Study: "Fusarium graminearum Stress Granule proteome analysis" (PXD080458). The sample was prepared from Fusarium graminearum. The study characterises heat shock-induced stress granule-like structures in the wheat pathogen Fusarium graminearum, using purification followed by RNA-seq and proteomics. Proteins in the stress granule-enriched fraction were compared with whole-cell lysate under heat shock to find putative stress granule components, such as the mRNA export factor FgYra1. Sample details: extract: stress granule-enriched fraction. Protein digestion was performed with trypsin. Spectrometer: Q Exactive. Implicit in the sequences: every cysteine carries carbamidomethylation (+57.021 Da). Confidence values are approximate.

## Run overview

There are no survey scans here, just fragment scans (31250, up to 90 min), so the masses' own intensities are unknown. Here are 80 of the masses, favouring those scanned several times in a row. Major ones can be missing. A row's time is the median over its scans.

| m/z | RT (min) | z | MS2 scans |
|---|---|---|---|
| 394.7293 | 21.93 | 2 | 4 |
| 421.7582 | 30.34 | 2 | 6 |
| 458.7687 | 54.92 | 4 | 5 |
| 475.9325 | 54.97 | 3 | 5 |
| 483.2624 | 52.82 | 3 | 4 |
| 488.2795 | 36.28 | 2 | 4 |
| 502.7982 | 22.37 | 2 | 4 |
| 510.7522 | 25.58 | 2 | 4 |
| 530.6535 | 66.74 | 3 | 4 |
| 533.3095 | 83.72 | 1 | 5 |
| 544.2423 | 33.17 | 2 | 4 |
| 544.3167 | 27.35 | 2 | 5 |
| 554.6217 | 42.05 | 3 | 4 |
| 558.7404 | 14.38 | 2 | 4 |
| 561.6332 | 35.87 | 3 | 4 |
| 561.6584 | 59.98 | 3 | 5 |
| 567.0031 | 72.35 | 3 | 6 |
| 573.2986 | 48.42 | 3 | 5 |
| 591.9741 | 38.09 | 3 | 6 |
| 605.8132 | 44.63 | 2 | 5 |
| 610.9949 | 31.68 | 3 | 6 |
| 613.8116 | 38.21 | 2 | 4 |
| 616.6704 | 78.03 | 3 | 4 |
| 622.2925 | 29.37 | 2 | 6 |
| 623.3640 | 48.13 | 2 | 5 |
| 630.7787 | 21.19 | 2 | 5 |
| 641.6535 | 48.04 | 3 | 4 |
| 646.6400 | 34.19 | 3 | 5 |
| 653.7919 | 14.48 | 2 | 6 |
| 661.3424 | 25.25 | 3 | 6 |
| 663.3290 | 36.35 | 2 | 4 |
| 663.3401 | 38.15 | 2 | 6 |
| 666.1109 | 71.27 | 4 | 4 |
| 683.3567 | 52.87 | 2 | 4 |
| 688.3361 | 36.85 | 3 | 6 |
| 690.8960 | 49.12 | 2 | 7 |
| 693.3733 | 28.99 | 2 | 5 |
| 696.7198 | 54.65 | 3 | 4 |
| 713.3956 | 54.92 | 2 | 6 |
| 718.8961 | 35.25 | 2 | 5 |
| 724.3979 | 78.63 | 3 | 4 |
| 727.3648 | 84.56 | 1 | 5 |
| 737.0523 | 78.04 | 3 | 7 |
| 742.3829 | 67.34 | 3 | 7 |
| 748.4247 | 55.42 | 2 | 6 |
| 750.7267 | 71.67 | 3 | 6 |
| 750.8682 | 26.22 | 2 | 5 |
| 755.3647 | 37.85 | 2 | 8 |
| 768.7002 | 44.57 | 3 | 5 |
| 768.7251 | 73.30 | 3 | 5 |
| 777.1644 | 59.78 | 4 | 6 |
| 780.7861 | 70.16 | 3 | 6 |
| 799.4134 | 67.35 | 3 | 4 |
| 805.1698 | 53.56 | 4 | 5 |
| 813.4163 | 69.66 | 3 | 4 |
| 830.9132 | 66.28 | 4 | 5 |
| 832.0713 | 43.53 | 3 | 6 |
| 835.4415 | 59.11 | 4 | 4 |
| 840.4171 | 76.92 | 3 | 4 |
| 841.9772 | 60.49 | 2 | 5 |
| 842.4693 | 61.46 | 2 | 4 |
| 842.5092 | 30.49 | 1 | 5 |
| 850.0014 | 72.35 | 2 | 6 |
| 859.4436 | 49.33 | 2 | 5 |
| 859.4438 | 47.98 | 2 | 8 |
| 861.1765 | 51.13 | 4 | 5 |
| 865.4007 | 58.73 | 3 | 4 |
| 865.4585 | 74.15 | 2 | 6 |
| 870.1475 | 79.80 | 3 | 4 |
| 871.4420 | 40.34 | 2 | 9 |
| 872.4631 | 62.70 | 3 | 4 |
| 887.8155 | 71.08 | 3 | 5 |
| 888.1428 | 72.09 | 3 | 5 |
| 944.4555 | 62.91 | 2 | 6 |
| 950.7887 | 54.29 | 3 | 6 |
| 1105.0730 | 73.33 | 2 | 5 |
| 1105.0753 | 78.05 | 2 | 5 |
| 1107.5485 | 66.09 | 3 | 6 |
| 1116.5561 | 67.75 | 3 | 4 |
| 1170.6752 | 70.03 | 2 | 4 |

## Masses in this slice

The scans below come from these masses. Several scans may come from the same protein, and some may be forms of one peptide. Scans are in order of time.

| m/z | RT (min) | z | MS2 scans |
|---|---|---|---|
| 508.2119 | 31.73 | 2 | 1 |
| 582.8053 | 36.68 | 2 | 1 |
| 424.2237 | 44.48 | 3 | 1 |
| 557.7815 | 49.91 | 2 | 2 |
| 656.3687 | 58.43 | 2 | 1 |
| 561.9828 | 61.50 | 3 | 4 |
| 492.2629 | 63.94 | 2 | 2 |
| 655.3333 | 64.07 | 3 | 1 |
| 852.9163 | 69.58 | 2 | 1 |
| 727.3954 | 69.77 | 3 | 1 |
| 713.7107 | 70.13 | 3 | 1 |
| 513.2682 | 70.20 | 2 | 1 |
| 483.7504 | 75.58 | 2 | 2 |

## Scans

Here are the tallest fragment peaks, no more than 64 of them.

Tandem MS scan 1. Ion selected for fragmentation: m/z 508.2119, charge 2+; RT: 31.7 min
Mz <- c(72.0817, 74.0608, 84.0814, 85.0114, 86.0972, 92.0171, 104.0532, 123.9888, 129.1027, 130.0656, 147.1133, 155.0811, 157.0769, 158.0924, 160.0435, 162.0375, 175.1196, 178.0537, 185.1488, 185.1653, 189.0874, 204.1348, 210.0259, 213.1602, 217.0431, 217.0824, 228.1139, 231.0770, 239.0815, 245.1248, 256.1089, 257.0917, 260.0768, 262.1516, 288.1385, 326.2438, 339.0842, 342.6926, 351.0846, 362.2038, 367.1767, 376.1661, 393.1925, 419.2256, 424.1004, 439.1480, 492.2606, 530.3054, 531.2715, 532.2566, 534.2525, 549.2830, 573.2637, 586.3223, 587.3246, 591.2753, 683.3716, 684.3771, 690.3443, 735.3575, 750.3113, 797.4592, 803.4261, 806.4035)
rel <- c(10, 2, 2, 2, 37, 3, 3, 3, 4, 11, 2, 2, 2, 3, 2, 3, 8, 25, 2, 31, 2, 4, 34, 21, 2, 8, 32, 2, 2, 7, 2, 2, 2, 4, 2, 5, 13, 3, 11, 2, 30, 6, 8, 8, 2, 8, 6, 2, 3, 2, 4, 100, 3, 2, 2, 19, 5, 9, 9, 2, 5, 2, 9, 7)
Assignments: none
First choice: no reliable match

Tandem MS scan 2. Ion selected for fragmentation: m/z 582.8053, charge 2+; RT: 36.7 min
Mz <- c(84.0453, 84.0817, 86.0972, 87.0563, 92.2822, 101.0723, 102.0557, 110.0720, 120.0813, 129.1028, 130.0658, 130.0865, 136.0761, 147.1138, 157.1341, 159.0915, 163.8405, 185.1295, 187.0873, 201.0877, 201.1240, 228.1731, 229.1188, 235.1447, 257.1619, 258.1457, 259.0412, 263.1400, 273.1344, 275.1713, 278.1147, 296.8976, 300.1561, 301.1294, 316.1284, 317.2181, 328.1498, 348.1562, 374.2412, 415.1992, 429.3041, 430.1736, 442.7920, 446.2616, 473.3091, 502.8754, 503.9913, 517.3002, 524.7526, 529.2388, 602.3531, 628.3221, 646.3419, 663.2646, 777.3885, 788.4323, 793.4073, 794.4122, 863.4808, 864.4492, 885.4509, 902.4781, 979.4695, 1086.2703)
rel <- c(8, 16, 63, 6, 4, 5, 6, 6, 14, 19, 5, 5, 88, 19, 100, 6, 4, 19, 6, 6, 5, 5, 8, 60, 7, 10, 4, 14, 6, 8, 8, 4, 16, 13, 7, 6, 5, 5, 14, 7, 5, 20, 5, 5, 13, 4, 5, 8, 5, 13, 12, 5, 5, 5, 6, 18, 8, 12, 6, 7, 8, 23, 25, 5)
Assignments: y1 +K 147.1138; y2 +Q 275.1713; y3 +V 374.2412; y4 +V 473.3091; y5 +E 602.3531; y6 +W 788.4323; y7 +N 902.4781; b2 +VY 263.1400; y1-H2O 129.1028; y1-NH3 130.0865; y2-H2O 257.1619; y2-NH3 258.1457; y7-NH3 885.4509; a2 235.1447; internal-WEV 415.1992; internal-NWE 430.1736; internal-NWEV 529.2388; Imm-E-H2O 84.0453; Imm-K-NH3 84.0817; Imm-N 87.0563; Imm-Q 101.0723; Imm-E 102.0557; Imm-Y 136.0761; Imm-W 159.0915
First choice: VYNWEVVQK (99%)
Protein: Prefoldin subunit 3 (FUG_LOCUS356285, A0A4E9EDM6, Gibberella zeae)

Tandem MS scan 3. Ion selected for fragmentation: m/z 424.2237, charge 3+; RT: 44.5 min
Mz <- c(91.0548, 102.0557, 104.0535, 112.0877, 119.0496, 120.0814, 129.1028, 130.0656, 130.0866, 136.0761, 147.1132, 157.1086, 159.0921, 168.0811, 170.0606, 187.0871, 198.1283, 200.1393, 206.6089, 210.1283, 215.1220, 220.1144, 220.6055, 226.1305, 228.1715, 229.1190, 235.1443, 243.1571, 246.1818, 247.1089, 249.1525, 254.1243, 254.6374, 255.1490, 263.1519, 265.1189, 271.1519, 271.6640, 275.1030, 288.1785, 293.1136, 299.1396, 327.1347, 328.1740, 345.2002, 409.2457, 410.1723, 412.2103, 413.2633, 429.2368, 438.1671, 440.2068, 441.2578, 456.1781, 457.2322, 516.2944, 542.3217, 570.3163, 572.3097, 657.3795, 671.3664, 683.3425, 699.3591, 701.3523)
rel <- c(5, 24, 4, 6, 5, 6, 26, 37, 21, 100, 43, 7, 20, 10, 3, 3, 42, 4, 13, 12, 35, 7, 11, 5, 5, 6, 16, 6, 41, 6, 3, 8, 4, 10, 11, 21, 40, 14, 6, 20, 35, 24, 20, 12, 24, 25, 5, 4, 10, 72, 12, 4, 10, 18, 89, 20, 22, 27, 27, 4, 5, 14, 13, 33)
Assignments: y1 +K 147.1132; y2 +V 246.1818; y3 +Y 409.2457; y4 +Y 572.3097; y5 +E 701.3523; b2 +RN 271.1519; b3 +W 457.2322; b3²⁺ 229.1190; b4 +L 570.3163; b5 +E 699.3591; y1-H2O 129.1028; y1-NH3 130.0866; y2-H2O 228.1715; y5-H2O 683.3425; b2-NH3 254.1243; b3-NH3 440.2068; b3-H2O²⁺ 220.1144; b3-NH3²⁺ 220.6055; a2 243.1571; a3 429.2368; a4 542.3217; a5 671.3664; internal-EY-CO 265.1189; internal-EY-H2O 275.1030; internal-EY 293.1136; internal-YY-CO 299.1396; internal-YY 327.1347; internal-EYY-H2O 438.1671; internal-EYY 456.1781; Imm-E 102.0557; Imm-R-NH3 112.0877; Imm-Y 136.0761; Imm-W 159.0921
First choice: RNWLEYYVK (99%)
Protein: Uncharacterized protein (FUG_LOCUS187951, A0A4U9EXN3, Gibberella zeae)

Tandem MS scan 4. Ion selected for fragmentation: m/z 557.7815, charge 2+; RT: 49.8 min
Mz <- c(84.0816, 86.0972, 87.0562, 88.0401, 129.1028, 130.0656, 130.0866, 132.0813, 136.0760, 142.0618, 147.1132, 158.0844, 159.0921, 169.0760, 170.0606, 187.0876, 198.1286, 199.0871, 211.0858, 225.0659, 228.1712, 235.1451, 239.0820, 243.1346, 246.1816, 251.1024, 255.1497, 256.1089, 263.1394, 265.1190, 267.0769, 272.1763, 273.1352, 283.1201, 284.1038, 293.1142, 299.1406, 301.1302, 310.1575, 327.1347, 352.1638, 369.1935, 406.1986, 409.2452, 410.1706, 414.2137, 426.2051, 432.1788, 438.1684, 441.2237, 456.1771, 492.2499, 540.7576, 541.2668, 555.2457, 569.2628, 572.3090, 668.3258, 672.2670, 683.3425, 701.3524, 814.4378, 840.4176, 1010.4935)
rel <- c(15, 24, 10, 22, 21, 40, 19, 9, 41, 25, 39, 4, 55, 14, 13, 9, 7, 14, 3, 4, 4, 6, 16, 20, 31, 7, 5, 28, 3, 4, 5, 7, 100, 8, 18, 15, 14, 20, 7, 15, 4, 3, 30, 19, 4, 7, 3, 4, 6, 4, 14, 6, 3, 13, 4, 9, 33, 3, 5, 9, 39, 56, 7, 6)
Against scan 3, this peptide measures about 156.10 Da lighter. The peaks in common include scan 3's y1, y2, y3, y4 and y5. Shifted by that mass: scan 3's b3 to 301.1302 (b2 here), b4 to 414.2137 (b3 here).
Assignments: y1 +K 147.1132; y2 +V 246.1816; y3 +Y 409.2452; y4 +Y 572.3090; y5 +E 701.3524; y6 +L 814.4378; b2 +NW 301.1302; b3 +L 414.2137; y1-H2O 129.1028; y1-NH3 130.0866; y2-H2O 228.1712; y5-H2O 683.3425; y7-NH3²⁺ 492.2499; b2-H2O 283.1201; b2-NH3 284.1038; a1 87.0562; a2 273.1352; internal-YV-CO 235.1451; internal-LE 243.1346; internal-YV 263.1394; internal-EY-CO 265.1190; internal-EY 293.1142; internal-YY-CO 299.1406; internal-YY 327.1347; internal-LEY 406.1986; internal-YYV 426.2051; internal-EYY-H2O 438.1684; internal-EYY 456.1771; internal-EYYV 555.2457; internal-LEYY 569.2628; Imm-K-NH3 84.0816; Imm-L/I 86.0972; Imm-Y 136.0760; Imm-W 159.0921
First choice: NWLEYYVK (99%)
Protein: Uncharacterized protein (FUG_LOCUS187951, A0A4U9EXN3, Gibberella zeae)

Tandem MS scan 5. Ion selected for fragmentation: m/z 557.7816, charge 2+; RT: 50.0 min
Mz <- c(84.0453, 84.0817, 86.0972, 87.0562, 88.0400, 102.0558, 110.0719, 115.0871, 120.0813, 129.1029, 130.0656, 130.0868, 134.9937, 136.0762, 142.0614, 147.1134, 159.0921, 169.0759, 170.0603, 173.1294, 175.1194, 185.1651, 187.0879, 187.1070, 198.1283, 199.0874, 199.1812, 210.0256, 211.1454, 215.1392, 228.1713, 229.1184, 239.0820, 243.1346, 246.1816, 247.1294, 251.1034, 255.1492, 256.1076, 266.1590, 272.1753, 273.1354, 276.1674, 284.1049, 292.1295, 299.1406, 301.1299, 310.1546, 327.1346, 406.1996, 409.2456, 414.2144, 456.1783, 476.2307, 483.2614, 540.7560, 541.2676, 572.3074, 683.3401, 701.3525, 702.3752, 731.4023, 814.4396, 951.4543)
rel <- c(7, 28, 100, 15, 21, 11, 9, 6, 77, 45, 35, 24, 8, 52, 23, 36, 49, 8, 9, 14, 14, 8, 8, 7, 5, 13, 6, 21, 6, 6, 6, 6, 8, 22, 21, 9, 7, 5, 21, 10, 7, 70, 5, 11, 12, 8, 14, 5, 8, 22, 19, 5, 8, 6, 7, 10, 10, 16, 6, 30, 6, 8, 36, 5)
Same precursor as scan 4 and at about the same time. Shared peaks include scan 4's b2, b3, y1, y2, y3, y4, y5 and y6.
Assignments: y1 +K 147.1134; y2 +V 246.1816; y3 +Y 409.2456; y4 +Y 572.3074; y5 +E 701.3525; y6 +L 814.4396; b2 +NW 301.1299; b3 +L 414.2144; y1-H2O 129.1029; y1-NH3 130.0868; y2-H2O 228.1713; y5-H2O 683.3401; b2-NH3 284.1049; a1 87.0562; a2 273.1354; internal-LE-CO 215.1392; internal-LE 243.1346; internal-YY-CO 299.1406; internal-YY 327.1346; internal-LEY 406.1996; internal-EYY 456.1783; Imm-E-H2O 84.0453; Imm-K-NH3 84.0817; Imm-L/I 86.0972; Imm-E 102.0558; Imm-Y 136.0762; Imm-W 159.0921
First choice: NWLEYYVK (99%)
Protein: Uncharacterized protein (FUG_LOCUS187951, A0A4U9EXN3, Gibberella zeae)

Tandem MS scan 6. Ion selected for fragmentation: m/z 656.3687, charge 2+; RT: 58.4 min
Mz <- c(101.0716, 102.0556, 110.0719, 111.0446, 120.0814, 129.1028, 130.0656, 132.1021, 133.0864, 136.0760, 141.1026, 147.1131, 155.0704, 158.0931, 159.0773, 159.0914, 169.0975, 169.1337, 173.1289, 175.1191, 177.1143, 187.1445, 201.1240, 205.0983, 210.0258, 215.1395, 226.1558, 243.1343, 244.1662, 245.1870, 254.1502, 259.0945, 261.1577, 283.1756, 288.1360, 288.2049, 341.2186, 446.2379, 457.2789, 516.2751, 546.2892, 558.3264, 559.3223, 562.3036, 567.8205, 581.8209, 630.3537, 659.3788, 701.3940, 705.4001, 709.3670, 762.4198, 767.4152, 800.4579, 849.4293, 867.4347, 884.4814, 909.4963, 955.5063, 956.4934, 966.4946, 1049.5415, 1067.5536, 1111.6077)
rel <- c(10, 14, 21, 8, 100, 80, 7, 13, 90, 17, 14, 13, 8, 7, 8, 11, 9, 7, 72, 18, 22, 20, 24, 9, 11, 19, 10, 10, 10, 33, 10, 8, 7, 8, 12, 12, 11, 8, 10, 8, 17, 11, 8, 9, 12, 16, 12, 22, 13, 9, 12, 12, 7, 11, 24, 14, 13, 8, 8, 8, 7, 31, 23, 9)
Assignments: y1 +L 132.1021; y2 +I 245.1870; y10 1111.6077; b2 +SI 201.1240; b4 +KQ 457.2789; b5 +T 558.3264; b6 +F 705.4001; b7 +G 762.4198; b8 +F 909.4963; b10 +GT 1067.5536; b8-H2O²⁺ 446.2379; b10-H2O 1049.5415; b11-H2O²⁺ 581.8209; a2 173.1289; Imm-Q 101.0716; Imm-F 120.0814
First choice: SIKQTFGFGTIL (99%)
Protein: Uncharacterized protein (FUG_LOCUS187951, A0A4U9EXN3, Gibberella zeae)

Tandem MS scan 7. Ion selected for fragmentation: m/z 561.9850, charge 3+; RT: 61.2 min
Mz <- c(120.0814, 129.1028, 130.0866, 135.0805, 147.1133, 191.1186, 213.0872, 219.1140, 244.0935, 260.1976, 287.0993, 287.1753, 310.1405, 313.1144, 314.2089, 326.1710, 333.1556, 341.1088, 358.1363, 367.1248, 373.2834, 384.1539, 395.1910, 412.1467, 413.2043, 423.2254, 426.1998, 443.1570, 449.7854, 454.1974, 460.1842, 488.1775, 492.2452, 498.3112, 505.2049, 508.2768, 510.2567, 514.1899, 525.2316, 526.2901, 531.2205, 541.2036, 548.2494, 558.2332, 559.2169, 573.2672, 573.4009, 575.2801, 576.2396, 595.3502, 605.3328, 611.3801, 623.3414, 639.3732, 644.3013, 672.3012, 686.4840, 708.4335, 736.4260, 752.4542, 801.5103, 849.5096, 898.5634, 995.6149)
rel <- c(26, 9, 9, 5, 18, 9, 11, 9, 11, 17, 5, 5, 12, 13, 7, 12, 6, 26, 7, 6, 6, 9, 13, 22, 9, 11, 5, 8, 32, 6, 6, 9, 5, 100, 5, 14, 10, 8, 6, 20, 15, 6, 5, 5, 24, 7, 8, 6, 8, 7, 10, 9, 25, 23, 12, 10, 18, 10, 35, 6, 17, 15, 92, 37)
Assignments: none
First choice: none found

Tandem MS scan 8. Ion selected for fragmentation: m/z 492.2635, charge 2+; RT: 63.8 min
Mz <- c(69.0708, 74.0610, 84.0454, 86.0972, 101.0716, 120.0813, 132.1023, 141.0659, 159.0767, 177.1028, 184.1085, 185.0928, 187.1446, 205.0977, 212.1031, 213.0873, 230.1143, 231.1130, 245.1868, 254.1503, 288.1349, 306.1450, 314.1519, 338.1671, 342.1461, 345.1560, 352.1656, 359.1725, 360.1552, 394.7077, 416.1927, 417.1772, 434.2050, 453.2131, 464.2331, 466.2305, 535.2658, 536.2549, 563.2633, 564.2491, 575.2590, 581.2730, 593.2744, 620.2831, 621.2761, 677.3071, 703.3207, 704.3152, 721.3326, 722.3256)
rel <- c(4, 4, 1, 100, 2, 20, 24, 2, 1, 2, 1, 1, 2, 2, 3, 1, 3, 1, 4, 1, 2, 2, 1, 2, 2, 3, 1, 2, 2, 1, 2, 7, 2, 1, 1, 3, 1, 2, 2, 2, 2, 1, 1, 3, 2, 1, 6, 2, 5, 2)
Compared with scan 6, the neutral mass is about 328.21 Da lighter. Recurring here: that scan's y1 and y2. Shifted by that mass: scan 6's b5 to 230.1143 (b2 here), b7 to 434.2050 (b4 here), b8 to 581.2730 (b5 here).
Assignments: y1 +L 132.1023; y2 +I 245.1868; b2 +QT 230.1143; b4 +FG 434.2050; b5 +F 581.2730; b2-H2O 212.1031; b2-NH3 213.0873; b3-H2O 359.1725; b3-NH3 360.1552; b4-H2O 416.1927; b4-NH3 417.1772; b5-H2O 563.2633; b5-NH3 564.2491; b6-H2O 620.2831; b7-H2O 721.3326; a1 101.0716; internal-GT-H2O 141.0659; internal-GT 159.0767; internal-FG-CO 177.1028; internal-FG 205.0977; internal-TFG-H2O 288.1349; internal-TFG 306.1450; internal-FGF 352.1656; internal-TFGF 453.2131; Imm-T 74.0610; Imm-Q-NH3 84.0454; Imm-L/I 86.0972; Imm-F 120.0813
First choice: QTFGFGTIL (99%)
Protein: Uncharacterized protein (FUG_LOCUS187951, A0A4U9EXN3, Gibberella zeae)

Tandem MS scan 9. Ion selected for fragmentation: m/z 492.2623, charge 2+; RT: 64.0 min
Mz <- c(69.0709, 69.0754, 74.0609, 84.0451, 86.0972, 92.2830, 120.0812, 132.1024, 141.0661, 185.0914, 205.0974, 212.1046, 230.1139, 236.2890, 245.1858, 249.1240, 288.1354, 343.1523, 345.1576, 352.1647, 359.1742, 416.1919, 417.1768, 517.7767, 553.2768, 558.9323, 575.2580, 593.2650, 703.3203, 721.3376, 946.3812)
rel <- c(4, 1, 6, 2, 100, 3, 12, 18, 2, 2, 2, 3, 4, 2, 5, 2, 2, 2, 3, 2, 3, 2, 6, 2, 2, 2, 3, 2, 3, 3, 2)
Same precursor as scan 8 and at about the same time. The peaks in common include that scan's b2, y1 and y2.
Assignments: y1 +L 132.1024; y2 +I 245.1858; b2 +QT 230.1139; b2-H2O 212.1046; b3-H2O 359.1742; b4-H2O 416.1919; b4-NH3 417.1768; b7-H2O 721.3376; internal-FG 205.0974; internal-TF 249.1240; internal-FGF 352.1647; Imm-T 74.0609; Imm-Q-NH3 84.0451; Imm-L/I 86.0972; Imm-F 120.0812
First choice: QTFGFGTIL (90%)
Protein: Uncharacterized protein (FUG_LOCUS187951, A0A4U9EXN3, Gibberella zeae)

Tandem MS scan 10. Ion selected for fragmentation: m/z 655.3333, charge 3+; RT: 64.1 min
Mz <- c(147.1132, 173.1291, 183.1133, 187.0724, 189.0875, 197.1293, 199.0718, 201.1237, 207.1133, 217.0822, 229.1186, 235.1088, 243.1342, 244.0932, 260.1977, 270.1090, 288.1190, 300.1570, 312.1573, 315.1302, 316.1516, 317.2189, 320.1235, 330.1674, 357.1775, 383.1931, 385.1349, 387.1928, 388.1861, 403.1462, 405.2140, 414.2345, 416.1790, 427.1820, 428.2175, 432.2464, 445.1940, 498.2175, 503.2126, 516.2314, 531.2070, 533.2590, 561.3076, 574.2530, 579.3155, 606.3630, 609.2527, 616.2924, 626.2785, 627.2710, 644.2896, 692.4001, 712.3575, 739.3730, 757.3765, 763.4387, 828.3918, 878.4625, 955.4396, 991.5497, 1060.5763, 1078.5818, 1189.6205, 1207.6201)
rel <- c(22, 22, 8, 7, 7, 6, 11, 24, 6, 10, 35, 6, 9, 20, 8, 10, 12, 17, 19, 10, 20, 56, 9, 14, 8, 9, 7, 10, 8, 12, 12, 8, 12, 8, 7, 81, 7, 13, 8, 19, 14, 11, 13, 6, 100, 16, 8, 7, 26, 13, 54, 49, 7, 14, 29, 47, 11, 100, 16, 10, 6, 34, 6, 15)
Assignments: none
First choice: no confident match

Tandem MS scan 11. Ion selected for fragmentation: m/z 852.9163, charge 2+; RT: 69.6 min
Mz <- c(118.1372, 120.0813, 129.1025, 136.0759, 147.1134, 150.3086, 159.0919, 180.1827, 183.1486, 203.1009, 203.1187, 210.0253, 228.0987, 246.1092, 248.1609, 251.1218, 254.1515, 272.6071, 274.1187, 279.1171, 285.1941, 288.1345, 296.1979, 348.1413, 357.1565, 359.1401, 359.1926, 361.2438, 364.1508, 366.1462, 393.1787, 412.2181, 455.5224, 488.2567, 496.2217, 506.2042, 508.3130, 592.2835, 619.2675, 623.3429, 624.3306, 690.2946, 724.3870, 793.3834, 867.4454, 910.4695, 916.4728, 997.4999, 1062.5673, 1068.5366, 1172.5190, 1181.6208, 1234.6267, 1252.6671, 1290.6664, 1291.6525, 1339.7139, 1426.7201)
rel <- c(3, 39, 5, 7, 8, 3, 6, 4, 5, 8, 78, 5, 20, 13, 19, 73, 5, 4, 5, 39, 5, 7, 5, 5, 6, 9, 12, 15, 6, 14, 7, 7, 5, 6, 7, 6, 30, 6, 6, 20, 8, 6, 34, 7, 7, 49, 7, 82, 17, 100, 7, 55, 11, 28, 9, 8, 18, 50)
Assignments: y1 +K 147.1134; y2 +T 248.1609; y3 +L 361.2438; y4 +F 508.3130; y5 +D 623.3429; y6 +T 724.3870; y7 +W 910.4695; y8 +S 997.4999; y9 +A 1068.5366; y10 +L 1181.6208; y11 +A 1252.6671; y13 +SS 1426.7201; b2 +FM 279.1171; b3 +S 366.1462; y1-H2O 129.1025; b3-H2O 348.1413; b5-H2O 506.2042; a2 251.1218; internal-SSA-H2O 228.0987; internal-SSA 246.1092; internal-SW 274.1187; internal-WT 288.1345; internal-SSAL 359.1926; internal-TDF 364.1508; Imm-F 120.0813; Imm-W 159.0919
First choice: FMSSALASWTDFLTK (99%)
Protein: NmrA-like domain-containing protein (FUG_LOCUS562557, A0A4E9EQT7, Gibberella zeae)

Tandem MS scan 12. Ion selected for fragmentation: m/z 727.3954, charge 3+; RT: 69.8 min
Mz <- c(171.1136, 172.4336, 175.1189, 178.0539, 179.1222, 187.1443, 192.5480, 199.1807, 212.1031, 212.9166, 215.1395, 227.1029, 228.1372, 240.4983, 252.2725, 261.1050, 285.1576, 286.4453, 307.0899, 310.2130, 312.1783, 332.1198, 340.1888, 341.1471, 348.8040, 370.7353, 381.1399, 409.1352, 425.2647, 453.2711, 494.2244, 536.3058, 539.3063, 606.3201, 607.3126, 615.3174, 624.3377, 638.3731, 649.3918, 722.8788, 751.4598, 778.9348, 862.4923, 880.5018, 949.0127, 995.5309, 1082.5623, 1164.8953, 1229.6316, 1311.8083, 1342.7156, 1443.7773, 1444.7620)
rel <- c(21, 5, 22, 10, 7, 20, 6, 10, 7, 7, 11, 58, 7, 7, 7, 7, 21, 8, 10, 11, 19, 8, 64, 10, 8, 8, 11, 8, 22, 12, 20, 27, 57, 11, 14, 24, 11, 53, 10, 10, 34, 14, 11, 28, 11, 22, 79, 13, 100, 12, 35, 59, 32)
Assignments: y1 +R 175.1189; y2 +H 312.1783; y3 +L 425.2647; y4 +N 539.3063; y5 +V 638.3731; y6 +L 751.4598; y7 +E 880.5018; y8 +D 995.5309; y9 +S 1082.5623; y10 +F 1229.6316; y10²⁺ 615.3174; y11 +I 1342.7156; y13²⁺ +IT 778.9348; b2 +LG 171.1136; b3 +N 285.1576; b6 +PEL 624.3377; y7-H2O 862.4923; b5-NH3 494.2244; b6-NH3 607.3126; internal-IT-CO 187.1443; internal-NP 212.1031; internal-IT 215.1395; internal-PE 227.1029; internal-NL 228.1372; internal-PEL 340.1888; internal-NPE 341.1471; internal-PELI 453.2711
First choice: LGNPELITIFSDELVNLHR (99%)
Protein: Uncharacterized protein (FUG_LOCUS35205, A0A2H3FTQ7, Gibberella zeae)

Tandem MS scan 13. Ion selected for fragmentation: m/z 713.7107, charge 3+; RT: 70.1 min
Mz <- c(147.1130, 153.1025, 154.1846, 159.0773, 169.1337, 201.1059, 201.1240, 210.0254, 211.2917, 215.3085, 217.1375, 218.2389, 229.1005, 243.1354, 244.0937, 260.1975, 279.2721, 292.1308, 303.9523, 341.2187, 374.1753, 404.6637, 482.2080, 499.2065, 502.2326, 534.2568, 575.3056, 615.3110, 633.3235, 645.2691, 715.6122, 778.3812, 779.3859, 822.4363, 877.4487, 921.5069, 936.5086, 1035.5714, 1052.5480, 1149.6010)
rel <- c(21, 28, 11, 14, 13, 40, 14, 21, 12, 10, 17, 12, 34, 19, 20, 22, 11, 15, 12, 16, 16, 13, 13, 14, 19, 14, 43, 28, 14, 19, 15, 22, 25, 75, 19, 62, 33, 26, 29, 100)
Assignments: y1 +K 147.1130; y2 +L 260.1975; y7 822.4363; y8 +V 921.5069; y9 +M 1052.5480; y10 +P 1149.6010; y10²⁺ 575.3056; b6 778.3812; b7 +V 877.4487; a2 217.1375; internal-PM-CO 201.1059; internal-PM 229.1005; internal-LE 243.1354; internal-QY 292.1308; internal-MLE 374.1753; internal-MLEQ 502.2326; internal-LEQY 534.2568
First choice: IMLEQYVLPMVGNYVELK (98%)
Protein: 14-3-3 domain-containing protein (FUG_LOCUS343200, A0A2H3HJN1, Gibberella zeae)

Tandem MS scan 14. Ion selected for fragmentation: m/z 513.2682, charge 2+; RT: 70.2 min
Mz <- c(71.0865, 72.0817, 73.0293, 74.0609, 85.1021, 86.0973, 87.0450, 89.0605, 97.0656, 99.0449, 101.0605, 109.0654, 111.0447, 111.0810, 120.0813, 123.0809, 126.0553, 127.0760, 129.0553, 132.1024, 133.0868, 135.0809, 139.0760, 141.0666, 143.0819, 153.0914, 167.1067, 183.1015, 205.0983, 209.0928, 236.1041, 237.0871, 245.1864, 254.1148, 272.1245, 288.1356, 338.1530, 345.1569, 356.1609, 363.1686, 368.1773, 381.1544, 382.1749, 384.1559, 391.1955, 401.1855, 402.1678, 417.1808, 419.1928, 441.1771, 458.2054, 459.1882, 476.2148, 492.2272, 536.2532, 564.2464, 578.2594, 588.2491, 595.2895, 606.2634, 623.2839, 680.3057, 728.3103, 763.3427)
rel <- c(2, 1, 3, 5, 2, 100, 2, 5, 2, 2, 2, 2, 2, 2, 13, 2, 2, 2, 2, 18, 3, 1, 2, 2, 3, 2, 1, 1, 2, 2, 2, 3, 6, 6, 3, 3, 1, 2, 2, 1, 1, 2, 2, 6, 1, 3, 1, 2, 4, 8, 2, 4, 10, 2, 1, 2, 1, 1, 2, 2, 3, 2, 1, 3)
Relative to scan 8, this peptide measures about 42.01 Da heavier. Recurring here: that scan's y1 and y2. Shifted by that mass: scan 8's b2 to 272.1245, b4 to 476.2148, b5 to 623.2839.
Assignments: y1 +L 132.1024; y2 +I 245.1864; b2 +[Acetyl]-QT 272.1245; b3 +F 419.1928; b4 +G 476.2148; b5 +F 623.2839; b6 +G 680.3057; b2-H2O 254.1148; b3-H2O 401.1855; b3-NH3 402.1678; b4-H2O 458.2054; b4-NH3 459.1882; b5-NH3 606.2634; b7-H2O 763.3427; a1 143.0819; a3 391.1955; a5 595.2895; internal-FG 205.0983; internal-GFGT 363.1686; Imm-T 74.0609; Imm-L/I 86.0973; Imm-F 120.0813
First choice: [Acetyl]-QTFGFGTIL (85%)
Protein: Uncharacterized protein (FUG_LOCUS187951, A0A4U9EXN3, Gibberella zeae)

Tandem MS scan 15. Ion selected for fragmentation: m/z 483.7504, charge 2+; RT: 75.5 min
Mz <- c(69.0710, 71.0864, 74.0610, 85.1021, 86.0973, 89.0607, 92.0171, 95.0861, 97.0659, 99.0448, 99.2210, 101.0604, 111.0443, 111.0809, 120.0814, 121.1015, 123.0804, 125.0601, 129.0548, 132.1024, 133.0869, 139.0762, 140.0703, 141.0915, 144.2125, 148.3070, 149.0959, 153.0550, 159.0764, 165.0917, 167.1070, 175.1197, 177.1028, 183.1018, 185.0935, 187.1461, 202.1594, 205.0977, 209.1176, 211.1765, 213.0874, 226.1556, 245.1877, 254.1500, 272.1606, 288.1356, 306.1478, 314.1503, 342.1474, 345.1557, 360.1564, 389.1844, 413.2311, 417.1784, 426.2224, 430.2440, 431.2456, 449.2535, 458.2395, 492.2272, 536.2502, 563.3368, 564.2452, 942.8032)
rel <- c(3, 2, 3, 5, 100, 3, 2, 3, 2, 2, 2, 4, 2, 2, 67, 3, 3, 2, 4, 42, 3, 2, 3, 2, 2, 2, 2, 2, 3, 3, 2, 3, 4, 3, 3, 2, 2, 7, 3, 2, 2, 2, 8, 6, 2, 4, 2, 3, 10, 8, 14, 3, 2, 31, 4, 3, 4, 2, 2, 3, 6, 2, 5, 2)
Against scan 9, the neutral mass is about 17.02 Da lighter. Recurring here: that scan's y1 and y2. Shifted by that mass: scan 9's b2 to 213.0874.
Assignments: y1 +L 132.1024; y2 +I 245.1877; b2 +[Gln->pyro-Glu]-QT 213.0874; b3 +F 360.1564; b4 +G 417.1784; b5 +F 564.2452; b3-H2O 342.1474; a2 185.0935; a4 389.1844; a5 536.2502; internal-GT 159.0764; internal-FG-CO 177.1028; internal-FG 205.0977; internal-GTI-H2O 254.1500; internal-GTI 272.1606; internal-TFG-H2O 288.1356; internal-TFG 306.1478; Imm-T 74.0610; Imm-L/I 86.0973; Imm-F 120.0814
First choice: [Gln->pyro-Glu]-QTFGFGTIL (99%)
Protein: Uncharacterized protein (FUG_LOCUS187951, A0A4U9EXN3, Gibberella zeae)

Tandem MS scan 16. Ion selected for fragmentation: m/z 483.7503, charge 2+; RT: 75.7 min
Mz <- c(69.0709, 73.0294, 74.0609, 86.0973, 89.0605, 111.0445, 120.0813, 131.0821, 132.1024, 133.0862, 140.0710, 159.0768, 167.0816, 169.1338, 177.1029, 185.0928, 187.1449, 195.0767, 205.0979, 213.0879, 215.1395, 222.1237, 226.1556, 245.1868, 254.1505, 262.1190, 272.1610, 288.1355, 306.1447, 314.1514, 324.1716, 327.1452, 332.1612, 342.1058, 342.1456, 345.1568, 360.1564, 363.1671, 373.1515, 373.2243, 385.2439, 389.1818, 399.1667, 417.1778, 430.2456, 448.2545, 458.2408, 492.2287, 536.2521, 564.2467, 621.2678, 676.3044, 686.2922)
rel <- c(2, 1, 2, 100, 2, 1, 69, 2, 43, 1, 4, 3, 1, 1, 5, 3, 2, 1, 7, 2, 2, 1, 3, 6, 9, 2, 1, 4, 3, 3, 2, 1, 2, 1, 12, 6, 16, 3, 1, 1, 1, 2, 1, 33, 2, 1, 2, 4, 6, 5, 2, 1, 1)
Same precursor as scan 15 and at about the same time. Shared peaks include scan 15's b2, b3, b4, b5, y1 and y2.
Assignments: y1 +L 132.1024; y2 +I 245.1868; b2 +[Gln->pyro-Glu]-QT 213.0879; b3 +F 360.1564; b4 +G 417.1778; b5 +F 564.2467; b6 +G 621.2678; y4-H2O 385.2439; b2-H2O 195.0767; b3-H2O 342.1456; b4-H2O 399.1667; a2 185.0928; a3 332.1612; a4 389.1818; a5 536.2521; internal-GT-CO 131.0821; internal-GT 159.0768; internal-FG-CO 177.1029; internal-TI-CO 187.1449; internal-FG 205.0979; internal-TI 215.1395; internal-GTI-H2O 254.1505; internal-GFG 262.1190; internal-GTI 272.1610; internal-TFG-H2O 288.1355; internal-TFG 306.1447; internal-GFGT 363.1671; Imm-T 74.0609; Imm-L/I 86.0973; Imm-F 120.0813
First choice: [Gln->pyro-Glu]-QTFGFGTIL (99%)
Protein: Uncharacterized protein (FUG_LOCUS187951, A0A4U9EXN3, Gibberella zeae)

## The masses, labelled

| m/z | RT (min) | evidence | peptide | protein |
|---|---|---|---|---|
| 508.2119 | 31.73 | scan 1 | no label | - |
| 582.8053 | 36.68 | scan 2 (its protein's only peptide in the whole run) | VYNWEVVQK | Prefoldin subunit 3 (A0A4E9EDM6) (rests on one peptide) |
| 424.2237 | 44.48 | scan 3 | RNWLEYYVK | Uncharacterized protein (A0A4U9EXN3) |
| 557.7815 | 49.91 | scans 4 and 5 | NWLEYYVK | Uncharacterized protein (A0A4U9EXN3) |
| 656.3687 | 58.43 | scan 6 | SIKQTFGFGTIL | Uncharacterized protein (A0A4U9EXN3) |
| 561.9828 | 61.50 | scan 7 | no label | - |
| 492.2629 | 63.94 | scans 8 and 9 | QTFGFGTIL | Uncharacterized protein (A0A4U9EXN3) |
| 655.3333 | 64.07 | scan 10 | no label | - |
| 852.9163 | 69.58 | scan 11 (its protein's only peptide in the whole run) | FMSSALASWTDFLTK | NmrA-like domain-containing protein (A0A4E9EQT7) (rests on one peptide) |
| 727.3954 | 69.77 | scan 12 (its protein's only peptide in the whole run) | LGNPELITIFSDELVNLHR | Uncharacterized protein (A0A2H3FTQ7) (rests on one peptide) |
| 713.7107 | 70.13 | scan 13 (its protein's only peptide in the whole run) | IMLEQYVLPMVGNYVELK | 14-3-3 domain-containing protein (A0A2H3HJN1) (rests on one peptide) |
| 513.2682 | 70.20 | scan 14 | [Acetyl]-QTFGFGTIL | Uncharacterized protein (A0A4U9EXN3) |
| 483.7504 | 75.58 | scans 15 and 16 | [Gln->pyro-Glu]-QTFGFGTIL | Uncharacterized protein (A0A4U9EXN3) |

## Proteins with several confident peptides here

- Scans 3, 4, 5, 6, 8, 9, 14, 15 and 16: 4 peptides of Uncharacterized protein (FUG_LOCUS187951, A0A4U9EXN3, Gibberella zeae). These scans cover residues 305-325 of its 325 residues.